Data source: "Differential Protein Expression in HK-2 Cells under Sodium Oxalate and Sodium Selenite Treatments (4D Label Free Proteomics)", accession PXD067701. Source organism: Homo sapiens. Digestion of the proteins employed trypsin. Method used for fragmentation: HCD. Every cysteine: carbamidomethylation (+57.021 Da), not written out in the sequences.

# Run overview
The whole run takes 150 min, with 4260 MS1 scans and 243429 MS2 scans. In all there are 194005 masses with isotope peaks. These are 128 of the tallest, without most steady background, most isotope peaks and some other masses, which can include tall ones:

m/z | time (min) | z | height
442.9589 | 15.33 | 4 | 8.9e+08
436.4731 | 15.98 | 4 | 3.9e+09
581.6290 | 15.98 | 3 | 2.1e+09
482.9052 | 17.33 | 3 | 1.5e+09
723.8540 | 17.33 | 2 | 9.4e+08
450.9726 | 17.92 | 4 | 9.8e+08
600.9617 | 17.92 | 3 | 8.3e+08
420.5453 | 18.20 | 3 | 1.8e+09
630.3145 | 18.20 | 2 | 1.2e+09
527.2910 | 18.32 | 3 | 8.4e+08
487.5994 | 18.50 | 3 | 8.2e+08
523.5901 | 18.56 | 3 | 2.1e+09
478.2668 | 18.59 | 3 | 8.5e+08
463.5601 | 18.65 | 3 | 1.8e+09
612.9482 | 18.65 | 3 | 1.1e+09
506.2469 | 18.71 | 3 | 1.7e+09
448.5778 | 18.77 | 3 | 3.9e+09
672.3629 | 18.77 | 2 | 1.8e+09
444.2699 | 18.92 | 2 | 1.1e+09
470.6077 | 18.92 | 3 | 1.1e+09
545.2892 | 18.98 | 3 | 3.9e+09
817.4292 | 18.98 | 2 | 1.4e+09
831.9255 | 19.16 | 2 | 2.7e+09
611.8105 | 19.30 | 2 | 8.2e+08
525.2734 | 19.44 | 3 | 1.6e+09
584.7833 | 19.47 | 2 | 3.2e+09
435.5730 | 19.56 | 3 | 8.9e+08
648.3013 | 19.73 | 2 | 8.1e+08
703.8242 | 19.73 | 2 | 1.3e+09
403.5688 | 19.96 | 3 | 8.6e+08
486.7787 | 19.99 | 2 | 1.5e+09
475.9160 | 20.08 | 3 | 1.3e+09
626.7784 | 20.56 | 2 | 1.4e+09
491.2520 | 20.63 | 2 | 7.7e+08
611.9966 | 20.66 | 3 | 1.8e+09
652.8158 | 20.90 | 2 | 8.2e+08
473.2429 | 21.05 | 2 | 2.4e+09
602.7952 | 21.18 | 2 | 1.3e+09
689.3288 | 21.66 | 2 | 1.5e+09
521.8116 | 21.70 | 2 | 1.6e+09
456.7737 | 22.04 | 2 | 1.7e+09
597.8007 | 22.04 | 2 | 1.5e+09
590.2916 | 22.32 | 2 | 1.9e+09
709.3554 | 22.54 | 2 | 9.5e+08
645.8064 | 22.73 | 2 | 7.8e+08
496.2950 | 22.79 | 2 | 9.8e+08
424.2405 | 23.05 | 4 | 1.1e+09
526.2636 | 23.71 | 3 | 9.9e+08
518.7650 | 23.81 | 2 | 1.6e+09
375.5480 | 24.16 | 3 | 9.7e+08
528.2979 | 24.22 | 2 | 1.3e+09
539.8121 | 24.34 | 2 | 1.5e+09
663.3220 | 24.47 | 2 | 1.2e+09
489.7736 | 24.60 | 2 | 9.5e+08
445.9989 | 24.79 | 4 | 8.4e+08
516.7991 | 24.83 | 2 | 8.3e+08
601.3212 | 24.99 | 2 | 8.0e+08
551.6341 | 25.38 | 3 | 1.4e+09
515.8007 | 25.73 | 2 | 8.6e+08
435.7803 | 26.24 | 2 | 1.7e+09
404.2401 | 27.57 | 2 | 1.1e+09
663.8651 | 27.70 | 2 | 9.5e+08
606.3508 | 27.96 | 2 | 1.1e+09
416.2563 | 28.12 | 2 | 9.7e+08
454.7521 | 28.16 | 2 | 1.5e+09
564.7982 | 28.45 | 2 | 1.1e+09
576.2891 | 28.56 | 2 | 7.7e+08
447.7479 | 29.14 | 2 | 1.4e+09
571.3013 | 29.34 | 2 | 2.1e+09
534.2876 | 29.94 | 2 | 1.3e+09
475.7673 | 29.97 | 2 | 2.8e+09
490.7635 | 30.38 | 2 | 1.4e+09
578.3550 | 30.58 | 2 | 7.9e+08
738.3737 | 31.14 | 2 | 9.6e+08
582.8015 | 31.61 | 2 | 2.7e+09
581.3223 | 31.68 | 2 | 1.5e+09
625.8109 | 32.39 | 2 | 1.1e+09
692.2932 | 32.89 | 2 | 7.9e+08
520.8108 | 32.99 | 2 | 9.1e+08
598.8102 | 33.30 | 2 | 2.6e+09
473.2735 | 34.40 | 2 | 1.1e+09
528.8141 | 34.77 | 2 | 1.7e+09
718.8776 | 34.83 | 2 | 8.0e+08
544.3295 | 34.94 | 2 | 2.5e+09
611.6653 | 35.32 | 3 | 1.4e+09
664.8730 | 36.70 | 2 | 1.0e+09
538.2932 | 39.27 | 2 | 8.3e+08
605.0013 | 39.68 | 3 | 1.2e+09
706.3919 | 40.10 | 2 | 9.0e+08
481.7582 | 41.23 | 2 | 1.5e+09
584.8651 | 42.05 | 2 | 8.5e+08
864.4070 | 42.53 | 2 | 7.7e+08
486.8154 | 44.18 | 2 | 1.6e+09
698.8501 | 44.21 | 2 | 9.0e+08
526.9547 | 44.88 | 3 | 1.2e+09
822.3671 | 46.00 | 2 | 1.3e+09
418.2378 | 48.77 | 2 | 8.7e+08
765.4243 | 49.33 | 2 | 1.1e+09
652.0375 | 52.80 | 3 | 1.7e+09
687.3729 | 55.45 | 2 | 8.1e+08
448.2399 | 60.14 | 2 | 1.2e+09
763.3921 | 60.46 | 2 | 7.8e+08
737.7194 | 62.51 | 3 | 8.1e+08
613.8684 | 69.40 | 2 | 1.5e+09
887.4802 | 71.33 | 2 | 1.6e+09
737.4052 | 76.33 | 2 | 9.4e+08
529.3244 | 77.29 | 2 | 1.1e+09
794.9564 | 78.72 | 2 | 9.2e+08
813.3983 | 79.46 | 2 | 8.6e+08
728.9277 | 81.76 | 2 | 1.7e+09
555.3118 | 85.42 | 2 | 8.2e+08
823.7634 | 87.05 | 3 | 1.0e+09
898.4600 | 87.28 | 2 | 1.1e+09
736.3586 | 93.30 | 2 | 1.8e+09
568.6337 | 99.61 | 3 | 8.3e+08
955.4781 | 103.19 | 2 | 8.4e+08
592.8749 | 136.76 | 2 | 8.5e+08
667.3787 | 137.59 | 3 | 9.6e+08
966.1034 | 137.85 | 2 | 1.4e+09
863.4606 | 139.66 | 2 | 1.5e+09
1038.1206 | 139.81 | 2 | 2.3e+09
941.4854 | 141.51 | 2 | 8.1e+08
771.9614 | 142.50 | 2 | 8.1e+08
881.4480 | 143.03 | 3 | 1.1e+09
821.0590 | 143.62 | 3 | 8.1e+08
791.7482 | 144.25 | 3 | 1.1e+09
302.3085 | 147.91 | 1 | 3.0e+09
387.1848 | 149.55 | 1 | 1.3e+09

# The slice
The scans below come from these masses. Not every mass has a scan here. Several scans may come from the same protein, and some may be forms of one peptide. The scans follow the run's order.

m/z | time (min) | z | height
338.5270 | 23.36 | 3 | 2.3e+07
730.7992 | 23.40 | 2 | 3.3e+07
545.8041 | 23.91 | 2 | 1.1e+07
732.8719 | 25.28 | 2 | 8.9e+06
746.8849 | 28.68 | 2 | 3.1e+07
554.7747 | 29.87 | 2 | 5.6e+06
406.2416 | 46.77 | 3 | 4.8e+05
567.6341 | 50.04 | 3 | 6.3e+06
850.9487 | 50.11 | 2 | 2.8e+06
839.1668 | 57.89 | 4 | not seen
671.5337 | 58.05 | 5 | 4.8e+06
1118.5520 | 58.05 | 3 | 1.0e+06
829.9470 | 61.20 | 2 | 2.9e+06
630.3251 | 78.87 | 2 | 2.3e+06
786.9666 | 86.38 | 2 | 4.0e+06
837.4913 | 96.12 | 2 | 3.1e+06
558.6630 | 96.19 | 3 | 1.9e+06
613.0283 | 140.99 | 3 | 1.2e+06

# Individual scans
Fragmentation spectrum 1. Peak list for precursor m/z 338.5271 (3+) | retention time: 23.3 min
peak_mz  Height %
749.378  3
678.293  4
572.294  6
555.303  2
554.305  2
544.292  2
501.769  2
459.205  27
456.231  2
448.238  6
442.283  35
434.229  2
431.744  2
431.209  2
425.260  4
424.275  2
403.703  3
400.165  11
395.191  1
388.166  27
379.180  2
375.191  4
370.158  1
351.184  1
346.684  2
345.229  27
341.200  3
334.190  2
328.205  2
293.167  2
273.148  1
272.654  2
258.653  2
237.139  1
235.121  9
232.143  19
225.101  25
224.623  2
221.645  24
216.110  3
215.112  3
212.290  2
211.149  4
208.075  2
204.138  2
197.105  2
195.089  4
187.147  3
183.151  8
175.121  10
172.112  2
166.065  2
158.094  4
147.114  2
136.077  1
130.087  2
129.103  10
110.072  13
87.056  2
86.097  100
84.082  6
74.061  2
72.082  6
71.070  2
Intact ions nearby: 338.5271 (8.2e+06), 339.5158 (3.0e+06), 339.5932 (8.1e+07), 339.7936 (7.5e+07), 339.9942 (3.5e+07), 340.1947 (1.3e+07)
Putative peptide: SHYALPLGR [near certain]
Source protein: Small ribosomal subunit protein eS8 (RPS8, P62241)
Matched peaks: 86.097 is immonium L/I | 110.072 is immonium H | 136.077 is immonium Y | 158.094 is y1-17 | 175.121 is y1 | 197.105 is a2 | 221.645 is y4^2+ | 225.101 is b2 | 232.143 is y2 | 328.205 is y3-17 | 345.229 is y3 | 370.158 is b3-18 | 388.166 is b3 | 424.275 is y4-18 | 425.260 is y4-17 | 431.209 is a4 | 442.283 is y4 | 459.205 is b4 | 544.292 is a5 | 572.294 is b5

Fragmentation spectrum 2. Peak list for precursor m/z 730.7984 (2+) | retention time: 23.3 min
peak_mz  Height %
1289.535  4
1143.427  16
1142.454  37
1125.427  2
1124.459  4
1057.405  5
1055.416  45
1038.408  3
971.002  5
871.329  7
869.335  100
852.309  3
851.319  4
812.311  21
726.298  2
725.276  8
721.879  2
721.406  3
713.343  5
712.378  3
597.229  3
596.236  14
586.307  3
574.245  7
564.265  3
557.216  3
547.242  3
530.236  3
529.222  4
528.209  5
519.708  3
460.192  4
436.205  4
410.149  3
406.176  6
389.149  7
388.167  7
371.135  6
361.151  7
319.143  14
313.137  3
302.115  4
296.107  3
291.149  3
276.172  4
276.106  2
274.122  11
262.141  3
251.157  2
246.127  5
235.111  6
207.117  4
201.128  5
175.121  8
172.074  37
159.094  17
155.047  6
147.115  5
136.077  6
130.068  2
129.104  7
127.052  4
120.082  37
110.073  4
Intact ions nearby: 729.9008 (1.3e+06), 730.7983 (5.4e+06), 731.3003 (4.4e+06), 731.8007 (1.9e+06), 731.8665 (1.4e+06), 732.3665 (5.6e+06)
Putative peptide: GNFSWGSECCTR [near certain]
Source protein: Small ribosomal subunit protein eS8 (RPS8, P62241)
Matched peaks: 120.082 is immonium F | 155.047 is b2-17 | 159.094 is immonium W | 172.074 is b2 | 175.121 is y1 | 207.117 is internal-FS-28 | 235.111 is internal-FS | 246.127 is internal-SW-28 | 274.122 is internal-SW | 276.172 is y2 | 291.149 is a3 | 302.115 is b3-17 | 319.143 is b3 | 388.167 is b4-18 | 389.149 is b4-17 | 406.176 is b4 | 436.205 is y3 | 528.209 is y8^2+ | 574.245 is b5-18 | 596.236 is y4 | 725.276 is y5 | 812.311 is y6 | 851.319 is y7-18 | 852.309 is y7-17 | 869.335 is y7 | 1055.416 is y8 | 1125.427 is y9-17 | 1142.454 is y9

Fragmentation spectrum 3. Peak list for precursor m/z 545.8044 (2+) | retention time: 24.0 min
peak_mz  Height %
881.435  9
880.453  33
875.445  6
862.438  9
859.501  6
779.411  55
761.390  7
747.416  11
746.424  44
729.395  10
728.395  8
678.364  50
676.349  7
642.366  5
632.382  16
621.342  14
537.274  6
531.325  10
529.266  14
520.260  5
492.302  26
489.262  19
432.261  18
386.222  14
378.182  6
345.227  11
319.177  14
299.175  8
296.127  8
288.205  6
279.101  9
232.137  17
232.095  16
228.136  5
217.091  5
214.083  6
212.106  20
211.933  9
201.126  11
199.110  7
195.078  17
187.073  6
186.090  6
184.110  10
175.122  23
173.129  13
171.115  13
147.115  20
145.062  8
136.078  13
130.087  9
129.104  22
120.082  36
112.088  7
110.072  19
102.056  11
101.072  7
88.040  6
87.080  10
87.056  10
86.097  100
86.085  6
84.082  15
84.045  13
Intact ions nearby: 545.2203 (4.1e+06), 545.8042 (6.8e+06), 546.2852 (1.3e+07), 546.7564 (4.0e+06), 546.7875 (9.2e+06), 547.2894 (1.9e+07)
Putative peptide: SGSINTVLGSR [near certain]
Source protein: Perilipin-2 (PLIN2, Q99541)
Matched peaks: 86.097 is immonium L/I | 87.056 is immonium N | 112.088 is immonium R-17 | 145.062 is b2 | 175.122 is y1 | 214.083 is b3-18 | 232.095 is b3 | 319.177 is y3 | 432.261 is y4 | 531.325 is y5 | 632.382 is y6 | 729.395 is y7-17 | 746.424 is y7 | 859.501 is y8

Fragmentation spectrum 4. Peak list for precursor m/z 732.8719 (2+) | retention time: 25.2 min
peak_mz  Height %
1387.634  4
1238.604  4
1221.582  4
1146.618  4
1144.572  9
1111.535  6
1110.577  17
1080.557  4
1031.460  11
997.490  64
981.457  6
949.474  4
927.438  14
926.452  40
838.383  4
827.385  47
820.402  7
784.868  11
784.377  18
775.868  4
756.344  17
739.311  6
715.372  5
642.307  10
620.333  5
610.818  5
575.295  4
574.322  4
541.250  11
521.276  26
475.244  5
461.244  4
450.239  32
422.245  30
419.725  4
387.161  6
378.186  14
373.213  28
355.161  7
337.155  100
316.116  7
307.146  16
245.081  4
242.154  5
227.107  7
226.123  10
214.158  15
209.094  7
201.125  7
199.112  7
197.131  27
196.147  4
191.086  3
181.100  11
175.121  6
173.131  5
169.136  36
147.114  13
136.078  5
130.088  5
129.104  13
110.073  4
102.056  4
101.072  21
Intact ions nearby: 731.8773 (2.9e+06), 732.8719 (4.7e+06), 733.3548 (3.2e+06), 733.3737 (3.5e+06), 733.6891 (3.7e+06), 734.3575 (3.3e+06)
Putative peptide: EPQIAVANTYACK [near certain]
Source protein: Perilipin-2 (PLIN2, Q99541)
Matched peaks: 101.072 is immonium Q | 102.056 is a1 | 129.104 is y1-18 | 130.088 is y1-17 | 136.078 is immonium Y | 147.114 is y1 | 199.112 is a2 | 209.094 is b2-18 | 214.158 is internal-QI-28 | 226.123 is internal-PQ | 227.107 is b2 | 242.154 is internal-QI | 307.146 is y2 | 337.155 is b3-18 | 355.161 is b3 | 378.186 is y3 | 450.239 is b4-18 | 521.276 is b5-18 | 541.250 is y4 | 610.818 is y11-18^2+ | 642.307 is y5 | 739.311 is y6-17 | 756.344 is y6 | 827.385 is y7 | 926.452 is y8 | 997.490 is y9 | 1110.577 is y10

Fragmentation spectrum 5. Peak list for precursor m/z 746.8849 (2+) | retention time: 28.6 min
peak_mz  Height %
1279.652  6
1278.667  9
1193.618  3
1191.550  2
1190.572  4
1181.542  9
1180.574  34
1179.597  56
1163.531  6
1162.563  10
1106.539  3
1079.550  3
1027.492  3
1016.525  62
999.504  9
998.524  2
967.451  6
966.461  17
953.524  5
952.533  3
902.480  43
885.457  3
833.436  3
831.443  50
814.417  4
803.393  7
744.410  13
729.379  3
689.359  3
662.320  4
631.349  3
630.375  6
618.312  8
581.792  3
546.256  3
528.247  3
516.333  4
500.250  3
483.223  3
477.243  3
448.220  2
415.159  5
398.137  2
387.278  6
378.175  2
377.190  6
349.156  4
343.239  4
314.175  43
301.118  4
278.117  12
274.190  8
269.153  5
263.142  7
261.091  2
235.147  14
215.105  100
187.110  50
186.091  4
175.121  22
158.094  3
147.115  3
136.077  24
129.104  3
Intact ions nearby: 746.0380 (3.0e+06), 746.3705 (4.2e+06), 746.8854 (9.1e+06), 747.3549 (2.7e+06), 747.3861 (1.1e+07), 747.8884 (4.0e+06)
Putative peptide: DVVYNASNNELVR [near certain]
Source protein: Small ribosomal subunit protein eS8 (RPS8, P62241)
Matched peaks: 136.077 is immonium Y | 158.094 is y1-17 | 175.121 is y1 | 186.091 is internal-NA | 187.110 is a2 | 215.105 is b2 | 235.147 is internal-VY-28 | 263.142 is internal-VY | 274.190 is y2 | 278.117 is internal-YN | 314.175 is b3 | 349.156 is internal-YNA | 377.190 is internal-VYN | 387.278 is y3 | 477.243 is b4 | 500.250 is y9-17^2+ | 581.792 is y10-17^2+ | 662.320 is b6 | 744.410 is y6 | 814.417 is y7-17 | 831.443 is y7 | 885.457 is y8-17 | 902.480 is y8 | 998.524 is y9-18 | 999.504 is y9-17 | 1016.525 is y9 | 1162.563 is y10-17 | 1179.597 is y10 | 1278.667 is y11

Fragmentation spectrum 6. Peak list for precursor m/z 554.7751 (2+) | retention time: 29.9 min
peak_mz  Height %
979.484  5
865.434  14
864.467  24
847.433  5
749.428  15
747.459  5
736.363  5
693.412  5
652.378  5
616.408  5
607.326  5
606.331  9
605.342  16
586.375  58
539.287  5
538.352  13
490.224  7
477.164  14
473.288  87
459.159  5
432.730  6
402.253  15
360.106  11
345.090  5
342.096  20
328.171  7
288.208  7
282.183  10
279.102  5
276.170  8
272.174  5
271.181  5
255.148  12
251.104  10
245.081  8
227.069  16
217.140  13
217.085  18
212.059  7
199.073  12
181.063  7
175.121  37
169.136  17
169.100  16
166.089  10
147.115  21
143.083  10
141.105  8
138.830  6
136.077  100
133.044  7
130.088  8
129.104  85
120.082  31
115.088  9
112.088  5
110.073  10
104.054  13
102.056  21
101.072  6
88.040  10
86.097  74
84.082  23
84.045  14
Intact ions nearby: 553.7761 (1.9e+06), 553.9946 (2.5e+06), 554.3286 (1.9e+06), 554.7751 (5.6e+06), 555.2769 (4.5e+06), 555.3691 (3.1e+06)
Putative peptide: EDDYIANLR [near certain]
Source protein: DnaJ homolog subfamily B member 12 (DNAJB12, Q9NXW2)
Matched peaks: 84.045 is immonium E-18 | 86.097 is immonium L/I | 88.040 is immonium D | 102.056 is a1 | 112.088 is immonium R-17 | 136.077 is immonium Y | 175.121 is y1 | 217.085 is a2 | 227.069 is b2-18 | 245.081 is b2 | 251.104 is internal-DY-28 | 271.181 is y2-17 | 279.102 is internal-DY | 288.208 is y2 | 342.096 is b3-18 | 360.106 is b3 | 402.253 is y3 | 432.730 is y7^2+ | 473.288 is y4 | 586.375 is y5 | 749.428 is y6 | 847.433 is y7-17 | 864.467 is y7 | 979.484 is y8

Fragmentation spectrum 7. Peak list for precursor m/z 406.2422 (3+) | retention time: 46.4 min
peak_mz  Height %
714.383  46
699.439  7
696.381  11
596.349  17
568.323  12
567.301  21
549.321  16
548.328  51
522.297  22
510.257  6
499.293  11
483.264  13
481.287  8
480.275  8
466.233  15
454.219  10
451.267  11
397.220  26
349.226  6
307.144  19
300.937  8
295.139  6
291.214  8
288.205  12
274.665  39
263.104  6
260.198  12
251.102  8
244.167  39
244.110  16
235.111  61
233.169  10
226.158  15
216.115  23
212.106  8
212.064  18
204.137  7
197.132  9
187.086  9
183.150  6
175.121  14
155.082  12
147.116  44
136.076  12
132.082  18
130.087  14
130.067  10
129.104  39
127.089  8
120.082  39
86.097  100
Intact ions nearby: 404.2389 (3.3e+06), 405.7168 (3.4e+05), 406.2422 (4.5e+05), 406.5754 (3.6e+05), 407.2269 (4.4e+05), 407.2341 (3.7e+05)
Putative peptide: KPEQIVDFLK [near certain]
Source protein: Serine/threonine-protein phosphatase 6 regulatory subunit 3 (PPP6R3, Q5H9R7)
Matched peaks: 86.097 is immonium L/I | 120.082 is immonium F | 129.104 is y1-18 | 130.087 is y1-17 | 147.116 is y1 | 204.137 is y3^2+ | 226.158 is b2 | 260.198 is y2 | 397.220 is b7-17^2+ | 466.233 is b4-17 | 483.264 is b4 | 522.297 is y4 | 596.349 is b5

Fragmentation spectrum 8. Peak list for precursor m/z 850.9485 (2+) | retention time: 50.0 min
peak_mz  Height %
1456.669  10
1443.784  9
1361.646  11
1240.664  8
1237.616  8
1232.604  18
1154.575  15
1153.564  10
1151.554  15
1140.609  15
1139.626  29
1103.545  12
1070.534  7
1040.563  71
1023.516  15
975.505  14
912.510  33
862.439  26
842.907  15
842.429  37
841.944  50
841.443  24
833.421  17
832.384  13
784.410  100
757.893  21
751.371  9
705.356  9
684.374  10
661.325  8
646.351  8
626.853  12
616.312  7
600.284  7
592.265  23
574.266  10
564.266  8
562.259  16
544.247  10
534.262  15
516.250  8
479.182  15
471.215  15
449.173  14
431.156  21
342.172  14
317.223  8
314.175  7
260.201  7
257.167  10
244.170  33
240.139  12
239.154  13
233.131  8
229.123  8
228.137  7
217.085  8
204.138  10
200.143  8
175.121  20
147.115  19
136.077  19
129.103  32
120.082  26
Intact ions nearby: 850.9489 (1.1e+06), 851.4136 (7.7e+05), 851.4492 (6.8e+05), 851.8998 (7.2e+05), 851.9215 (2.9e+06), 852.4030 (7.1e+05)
Putative peptide: EGFDLVQKPSYYVR [near certain]
Source protein: Perilipin-2 (PLIN2, Q99541)
Matched peaks: 120.082 is immonium F | 136.077 is immonium Y | 175.121 is y1 | 200.143 is internal-VQ-28 | 228.137 is internal-VQ | 229.123 is internal-DL | 257.167 is y2-17 | 431.156 is b4-18 | 449.173 is b4 | 534.262 is a5 | 544.247 is b5-18 | 562.259 is b5 | 626.853 is y10^2+ | 661.325 is b6 | 684.374 is y11^2+ | 705.356 is b12-18^2+ | 757.893 is y12^2+ | 784.410 is y6 | 841.944 is p-18^2+ | 842.429 is p-17^2+ | 912.510 is y7 | 1023.516 is y8-17 | 1040.563 is y8 | 1139.626 is y9

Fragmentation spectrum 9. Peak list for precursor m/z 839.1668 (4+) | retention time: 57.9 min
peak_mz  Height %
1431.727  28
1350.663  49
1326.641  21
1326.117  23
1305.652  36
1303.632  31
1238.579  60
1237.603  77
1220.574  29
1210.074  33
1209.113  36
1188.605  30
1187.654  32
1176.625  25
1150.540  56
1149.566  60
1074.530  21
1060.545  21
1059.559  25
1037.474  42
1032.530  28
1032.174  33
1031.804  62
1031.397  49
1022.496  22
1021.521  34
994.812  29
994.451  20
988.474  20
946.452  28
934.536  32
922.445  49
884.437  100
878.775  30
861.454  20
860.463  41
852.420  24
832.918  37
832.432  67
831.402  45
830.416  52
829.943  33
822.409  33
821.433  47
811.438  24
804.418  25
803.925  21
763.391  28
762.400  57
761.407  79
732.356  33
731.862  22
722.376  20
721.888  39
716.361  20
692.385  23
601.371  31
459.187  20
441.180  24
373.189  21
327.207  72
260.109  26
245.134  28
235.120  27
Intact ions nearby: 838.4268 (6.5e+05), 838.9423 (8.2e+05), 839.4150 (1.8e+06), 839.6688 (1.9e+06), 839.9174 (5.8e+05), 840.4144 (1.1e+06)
Putative peptide: IMQNTDPHSQEYVEHLKDEAQVCAIIER [very likely]
Source protein: Eukaryotic translation initiation factor 3 subunit C-like protein (EIF3CL, B5ME19) (or a close relative)
Matched peaks: 245.134 is b2 | 373.189 is b3 | 459.187 is internal-QNTD | 601.371 is y5 | 716.361 is y12^2+ | 761.407 is y6 | 832.432 is y14-18^2+ | 832.918 is y14-17^2+ | 860.463 is y7 | 884.437 is y22^3+ | 1059.559 is y9 | 1188.605 is y10 | 1209.113 is y20^2+ | 1238.579 is b21-18^2+ | 1303.632 is y11 | 1431.727 is y12

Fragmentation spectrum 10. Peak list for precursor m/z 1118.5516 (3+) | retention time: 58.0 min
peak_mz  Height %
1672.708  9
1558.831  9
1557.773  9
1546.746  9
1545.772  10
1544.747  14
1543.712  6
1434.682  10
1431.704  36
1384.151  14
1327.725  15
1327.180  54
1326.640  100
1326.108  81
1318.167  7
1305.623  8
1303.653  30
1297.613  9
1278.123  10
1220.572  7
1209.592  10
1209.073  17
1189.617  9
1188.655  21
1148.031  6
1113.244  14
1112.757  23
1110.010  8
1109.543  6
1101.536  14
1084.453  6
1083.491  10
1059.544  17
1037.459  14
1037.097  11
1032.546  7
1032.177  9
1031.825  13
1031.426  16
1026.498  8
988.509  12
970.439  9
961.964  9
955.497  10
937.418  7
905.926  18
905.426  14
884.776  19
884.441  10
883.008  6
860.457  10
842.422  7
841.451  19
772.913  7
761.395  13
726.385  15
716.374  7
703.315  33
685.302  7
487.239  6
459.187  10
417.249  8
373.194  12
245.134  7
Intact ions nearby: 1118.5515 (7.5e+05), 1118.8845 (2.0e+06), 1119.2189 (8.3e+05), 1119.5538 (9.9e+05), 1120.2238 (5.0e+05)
Same neutral mass as scan 9, at another charge and at about the same time. Shared peaks include scan 9's b2, b3, y6, y7, y9, y11, y12 and y12^2+.
Putative peptide: IMQNTDPHSQEYVEHLKDEAQVCAIIER [near certain]
Source protein: Eukaryotic translation initiation factor 3 subunit C-like protein (EIF3CL, B5ME19) (or a close relative)
Matched peaks: 245.134 is b2 | 373.194 is b3 | 417.249 is y3 | 459.187 is internal-QNTD | 487.239 is b4 | 685.302 is b6-18 | 703.315 is b6 | 716.374 is y12^2+ | 761.395 is y6 | 772.913 is y13^2+ | 841.451 is y14^2+ | 860.457 is y7 | 937.418 is b8 | 955.497 is y16^2+ | 988.509 is y8 | 1059.544 is y9 | 1083.491 is b18^2+ | 1101.536 is y18^2+ | 1148.031 is b19^2+ | 1209.073 is y20^2+ | 1303.653 is y11 | 1431.704 is y12 | 1543.712 is b13 | 1546.746 is y26-17^2+ | 1672.708 is b14

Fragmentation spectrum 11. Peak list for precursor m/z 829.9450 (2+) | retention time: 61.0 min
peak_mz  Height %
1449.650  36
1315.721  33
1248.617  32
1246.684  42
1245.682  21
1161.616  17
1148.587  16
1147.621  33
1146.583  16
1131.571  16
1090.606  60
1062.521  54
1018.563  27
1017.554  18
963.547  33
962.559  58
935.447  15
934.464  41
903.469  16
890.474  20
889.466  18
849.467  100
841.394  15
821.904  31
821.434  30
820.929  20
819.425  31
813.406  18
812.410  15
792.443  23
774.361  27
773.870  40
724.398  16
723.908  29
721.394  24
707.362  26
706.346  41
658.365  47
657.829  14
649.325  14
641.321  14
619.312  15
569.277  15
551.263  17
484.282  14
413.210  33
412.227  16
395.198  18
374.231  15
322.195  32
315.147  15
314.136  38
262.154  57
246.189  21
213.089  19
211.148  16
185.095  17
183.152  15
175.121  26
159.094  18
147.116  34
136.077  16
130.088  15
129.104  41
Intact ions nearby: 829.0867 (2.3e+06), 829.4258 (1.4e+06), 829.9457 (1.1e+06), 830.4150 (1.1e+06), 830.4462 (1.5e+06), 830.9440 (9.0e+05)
Putative peptide: GATGGPGAQLGASFLQAR [very likely]
Source protein: Ceroid-lipofuscinosis neuronal protein 6 (CLN6, Q9NWW5)
Matched peaks: 175.121 is y1 | 551.263 is b8-18 | 569.277 is b8 | 658.365 is y13^2+ | 721.394 is y6 | 792.443 is y7 | 820.929 is p-18^2+ | 821.434 is p-17^2+ | 849.467 is y8 | 962.559 is y9 | 1090.606 is y10 | 1161.616 is y11 | 1315.721 is y13

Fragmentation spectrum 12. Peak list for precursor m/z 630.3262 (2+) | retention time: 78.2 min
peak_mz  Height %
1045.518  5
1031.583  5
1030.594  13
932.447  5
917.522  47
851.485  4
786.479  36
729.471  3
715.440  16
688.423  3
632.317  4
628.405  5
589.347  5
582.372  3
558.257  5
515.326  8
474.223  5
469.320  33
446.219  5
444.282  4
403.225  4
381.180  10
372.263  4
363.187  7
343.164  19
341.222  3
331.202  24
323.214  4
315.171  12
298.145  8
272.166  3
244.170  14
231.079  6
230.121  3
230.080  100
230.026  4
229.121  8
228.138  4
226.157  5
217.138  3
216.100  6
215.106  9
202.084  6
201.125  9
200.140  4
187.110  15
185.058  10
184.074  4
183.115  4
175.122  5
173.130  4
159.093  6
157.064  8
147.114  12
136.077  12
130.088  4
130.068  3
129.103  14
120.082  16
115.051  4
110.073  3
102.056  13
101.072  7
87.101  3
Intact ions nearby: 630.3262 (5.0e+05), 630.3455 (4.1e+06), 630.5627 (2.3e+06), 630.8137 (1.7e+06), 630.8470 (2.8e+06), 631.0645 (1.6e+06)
Putative peptide: DVLNWLNEEK [toss-up]
Source protein: Serine/threonine-protein phosphatase 6 regulatory subunit 3 (PPP6R3, Q5H9R7), if the peptide is right
Matched peaks: 102.056 is immonium E | 129.103 is y1-18 | 130.088 is y1-17 | 147.114 is y1 | 159.093 is immonium W | 187.110 is a2 | 215.106 is b2 | 632.317 is y5 | 932.447 is y7 | 1045.518 is y8

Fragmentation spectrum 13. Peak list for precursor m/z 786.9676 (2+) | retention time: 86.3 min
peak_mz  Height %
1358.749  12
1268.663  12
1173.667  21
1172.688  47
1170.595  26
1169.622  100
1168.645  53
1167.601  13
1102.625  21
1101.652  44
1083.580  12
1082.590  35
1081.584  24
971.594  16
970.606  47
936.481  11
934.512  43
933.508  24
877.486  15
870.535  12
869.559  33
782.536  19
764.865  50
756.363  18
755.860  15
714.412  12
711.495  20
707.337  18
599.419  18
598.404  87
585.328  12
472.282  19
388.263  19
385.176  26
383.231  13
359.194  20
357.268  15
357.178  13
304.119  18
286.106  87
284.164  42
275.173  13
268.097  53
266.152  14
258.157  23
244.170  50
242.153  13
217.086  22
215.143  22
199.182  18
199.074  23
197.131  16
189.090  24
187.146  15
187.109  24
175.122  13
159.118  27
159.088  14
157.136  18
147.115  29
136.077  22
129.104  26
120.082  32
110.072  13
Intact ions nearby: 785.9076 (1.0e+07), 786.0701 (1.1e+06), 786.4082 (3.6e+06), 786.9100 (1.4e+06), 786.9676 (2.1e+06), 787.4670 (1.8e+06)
Putative peptide: ITSVAMTSALPIIQK [near certain]
Source protein: Perilipin-2 (PLIN2, Q99541)
Matched peaks: 129.104 is y1-18 | 147.115 is y1 | 187.146 is a2 | 197.131 is b2-18 | 215.143 is b2 | 275.173 is y2 | 284.164 is b3-18 | 383.231 is b4-18 | 388.263 is y3 | 472.282 is b5 | 598.404 is y5 | 711.495 is y6 | 782.536 is y7 | 869.559 is y8 | 970.606 is y9 | 1101.652 is y10 | 1172.688 is y11

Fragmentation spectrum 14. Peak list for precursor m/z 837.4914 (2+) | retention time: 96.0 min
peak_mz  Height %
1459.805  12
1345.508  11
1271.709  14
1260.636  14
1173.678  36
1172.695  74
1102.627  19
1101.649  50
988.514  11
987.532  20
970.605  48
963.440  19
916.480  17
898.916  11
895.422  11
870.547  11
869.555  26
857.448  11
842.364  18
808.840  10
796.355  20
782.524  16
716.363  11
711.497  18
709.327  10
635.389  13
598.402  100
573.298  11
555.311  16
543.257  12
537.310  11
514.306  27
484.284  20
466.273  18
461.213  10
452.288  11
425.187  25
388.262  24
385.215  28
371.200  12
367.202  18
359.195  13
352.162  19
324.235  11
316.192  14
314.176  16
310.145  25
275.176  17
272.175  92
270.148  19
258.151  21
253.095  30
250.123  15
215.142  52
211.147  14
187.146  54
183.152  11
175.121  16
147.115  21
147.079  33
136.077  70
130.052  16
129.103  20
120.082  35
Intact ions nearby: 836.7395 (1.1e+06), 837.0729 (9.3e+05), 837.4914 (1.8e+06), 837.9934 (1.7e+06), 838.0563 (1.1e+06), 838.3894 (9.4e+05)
Against scan 13, the neutral mass is about 101.05 Da heavier. Recurring here: that scan's y2, y3, y5, y7, y8, y9, y10 and y11. Shifted by that mass: that scan's b2 to 316.192 (b3 here).
Putative peptide: TITSVAMTSALPIIQK [near certain]
Source protein: Perilipin-2 (PLIN2, Q99541)
Matched peaks: 129.103 is y1-18 | 147.115 is y1 | 187.146 is a2 | 215.142 is b2 | 258.151 is y2-17 | 275.176 is y2 | 316.192 is b3 | 324.235 is internal-LPI | 359.195 is internal-TSVA | 385.215 is b4-18 | 388.262 is y3 | 484.284 is b5-18 | 598.402 is y5 | 782.524 is y7 | 869.555 is y8 | 970.605 is y9 | 1101.649 is y10 | 1172.695 is y11

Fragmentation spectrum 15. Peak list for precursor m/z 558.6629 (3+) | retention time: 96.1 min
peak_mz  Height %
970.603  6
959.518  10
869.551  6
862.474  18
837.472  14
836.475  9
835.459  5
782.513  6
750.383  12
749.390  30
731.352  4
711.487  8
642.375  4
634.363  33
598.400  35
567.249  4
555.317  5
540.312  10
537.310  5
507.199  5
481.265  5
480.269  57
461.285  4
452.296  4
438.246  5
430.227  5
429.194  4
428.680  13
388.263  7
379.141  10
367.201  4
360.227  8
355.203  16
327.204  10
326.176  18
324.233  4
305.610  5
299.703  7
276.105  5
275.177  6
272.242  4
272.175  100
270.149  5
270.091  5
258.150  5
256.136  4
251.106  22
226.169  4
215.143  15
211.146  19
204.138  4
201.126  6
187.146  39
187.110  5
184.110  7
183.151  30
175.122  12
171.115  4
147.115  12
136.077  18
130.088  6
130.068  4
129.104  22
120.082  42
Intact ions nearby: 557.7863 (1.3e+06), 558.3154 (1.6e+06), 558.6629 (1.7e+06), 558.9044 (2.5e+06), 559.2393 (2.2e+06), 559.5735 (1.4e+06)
Same neutral mass as scan 14, in a different charge state and at about the same time. Shared peaks include scan 14's b2, y1, y2, y3, y5, y7, y8 and y9.
Putative peptide: TITSVAMTSALPIIQK [near certain]
Source protein: Perilipin-2 (PLIN2, Q99541)
Matched peaks: 129.104 is y1-18 | 130.088 is y1-17 | 147.115 is y1 | 187.146 is a2 | 215.143 is b2 | 258.150 is y2-17 | 275.177 is y2 | 299.703 is y5^2+ | 388.263 is y3 | 555.317 is b6-18 | 598.400 is y5 | 711.487 is y6 | 782.513 is y7 | 869.551 is y8 | 970.603 is y9

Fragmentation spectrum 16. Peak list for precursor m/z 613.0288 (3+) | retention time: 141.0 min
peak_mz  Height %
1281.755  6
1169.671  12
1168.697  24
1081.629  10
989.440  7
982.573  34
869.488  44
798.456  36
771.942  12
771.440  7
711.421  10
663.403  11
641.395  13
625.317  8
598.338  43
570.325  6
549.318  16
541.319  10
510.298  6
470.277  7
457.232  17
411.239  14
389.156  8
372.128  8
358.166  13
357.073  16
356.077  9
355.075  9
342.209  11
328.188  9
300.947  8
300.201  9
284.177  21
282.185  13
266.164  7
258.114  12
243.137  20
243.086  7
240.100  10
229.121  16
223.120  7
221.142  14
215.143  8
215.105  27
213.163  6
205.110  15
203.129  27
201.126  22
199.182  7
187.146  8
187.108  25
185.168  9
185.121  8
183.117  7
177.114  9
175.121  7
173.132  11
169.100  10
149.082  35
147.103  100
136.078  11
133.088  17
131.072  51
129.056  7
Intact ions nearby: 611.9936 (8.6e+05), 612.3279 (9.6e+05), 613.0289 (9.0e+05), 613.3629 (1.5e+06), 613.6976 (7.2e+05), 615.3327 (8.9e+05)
Putative peptide: VDIEVLSVLASLGASVHK [near certain]
Source protein: Adenylosuccinate lyase (ADSL, P30566)
Matched peaks: 187.108 is a2 | 215.105 is b2 | 266.164 is y2-18 | 284.177 is y2 | 328.188 is b3 | 358.166 is internal-DIE | 457.232 is b4 | 470.277 is y4 | 541.319 is y5 | 598.338 is y6 | 641.395 is y13^2+ | 711.421 is y7 | 798.456 is y8 | 869.488 is y9 | 982.573 is y10 | 1081.629 is y11 | 1168.697 is y12 | 1281.755 is y13

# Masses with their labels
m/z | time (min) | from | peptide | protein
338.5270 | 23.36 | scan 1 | SHYALPLGR | RPS8
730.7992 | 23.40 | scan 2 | GNFSWGSECCTR | RPS8
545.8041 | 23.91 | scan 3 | SGSINTVLGSR | PLIN2
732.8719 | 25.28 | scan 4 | EPQIAVANTYACK | PLIN2
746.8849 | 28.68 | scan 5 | DVVYNASNNELVR | RPS8
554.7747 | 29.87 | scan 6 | EDDYIANLR | DNAJB12
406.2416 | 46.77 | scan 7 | KPEQIVDFLK | PPP6R3
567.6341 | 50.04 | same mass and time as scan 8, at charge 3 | EGFDLVQKPSYYVR | PLIN2
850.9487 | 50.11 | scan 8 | EGFDLVQKPSYYVR | PLIN2
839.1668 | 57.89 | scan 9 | IMQNTDPHSQEYVEHLKDEAQVCAIIER | EIF3CL (or a close relative)
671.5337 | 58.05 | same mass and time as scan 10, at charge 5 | IMQNTDPHSQEYVEHLKDEAQVCAIIER | EIF3CL (or a close relative)
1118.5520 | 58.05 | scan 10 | IMQNTDPHSQEYVEHLKDEAQVCAIIER | EIF3CL (or a close relative)
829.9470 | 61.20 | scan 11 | GATGGPGAQLGASFLQAR | CLN6
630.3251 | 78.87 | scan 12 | DVLNWLNEEK (only a guess) | PPP6R3, if the peptide is right
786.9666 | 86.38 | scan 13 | ITSVAMTSALPIIQK | PLIN2
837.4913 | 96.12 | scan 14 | TITSVAMTSALPIIQK | PLIN2
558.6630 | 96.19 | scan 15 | TITSVAMTSALPIIQK | PLIN2
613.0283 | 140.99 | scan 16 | VDIEVLSVLASLGASVHK | ADSL

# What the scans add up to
- Scans 1, 2 and 5: 3 peptides of Small ribosomal subunit protein eS8 (RPS8, P62241). These scans cover residues 63-74, 80-92 and 115-123 of its 208 residues.
- Scans 3, 4, 8, 13, 14 and 15: 5 peptides of Perilipin-2 (PLIN2, Q99541). These scans cover residues 56-71, 73-85, 157-167 and 206-219 of its 437 residues.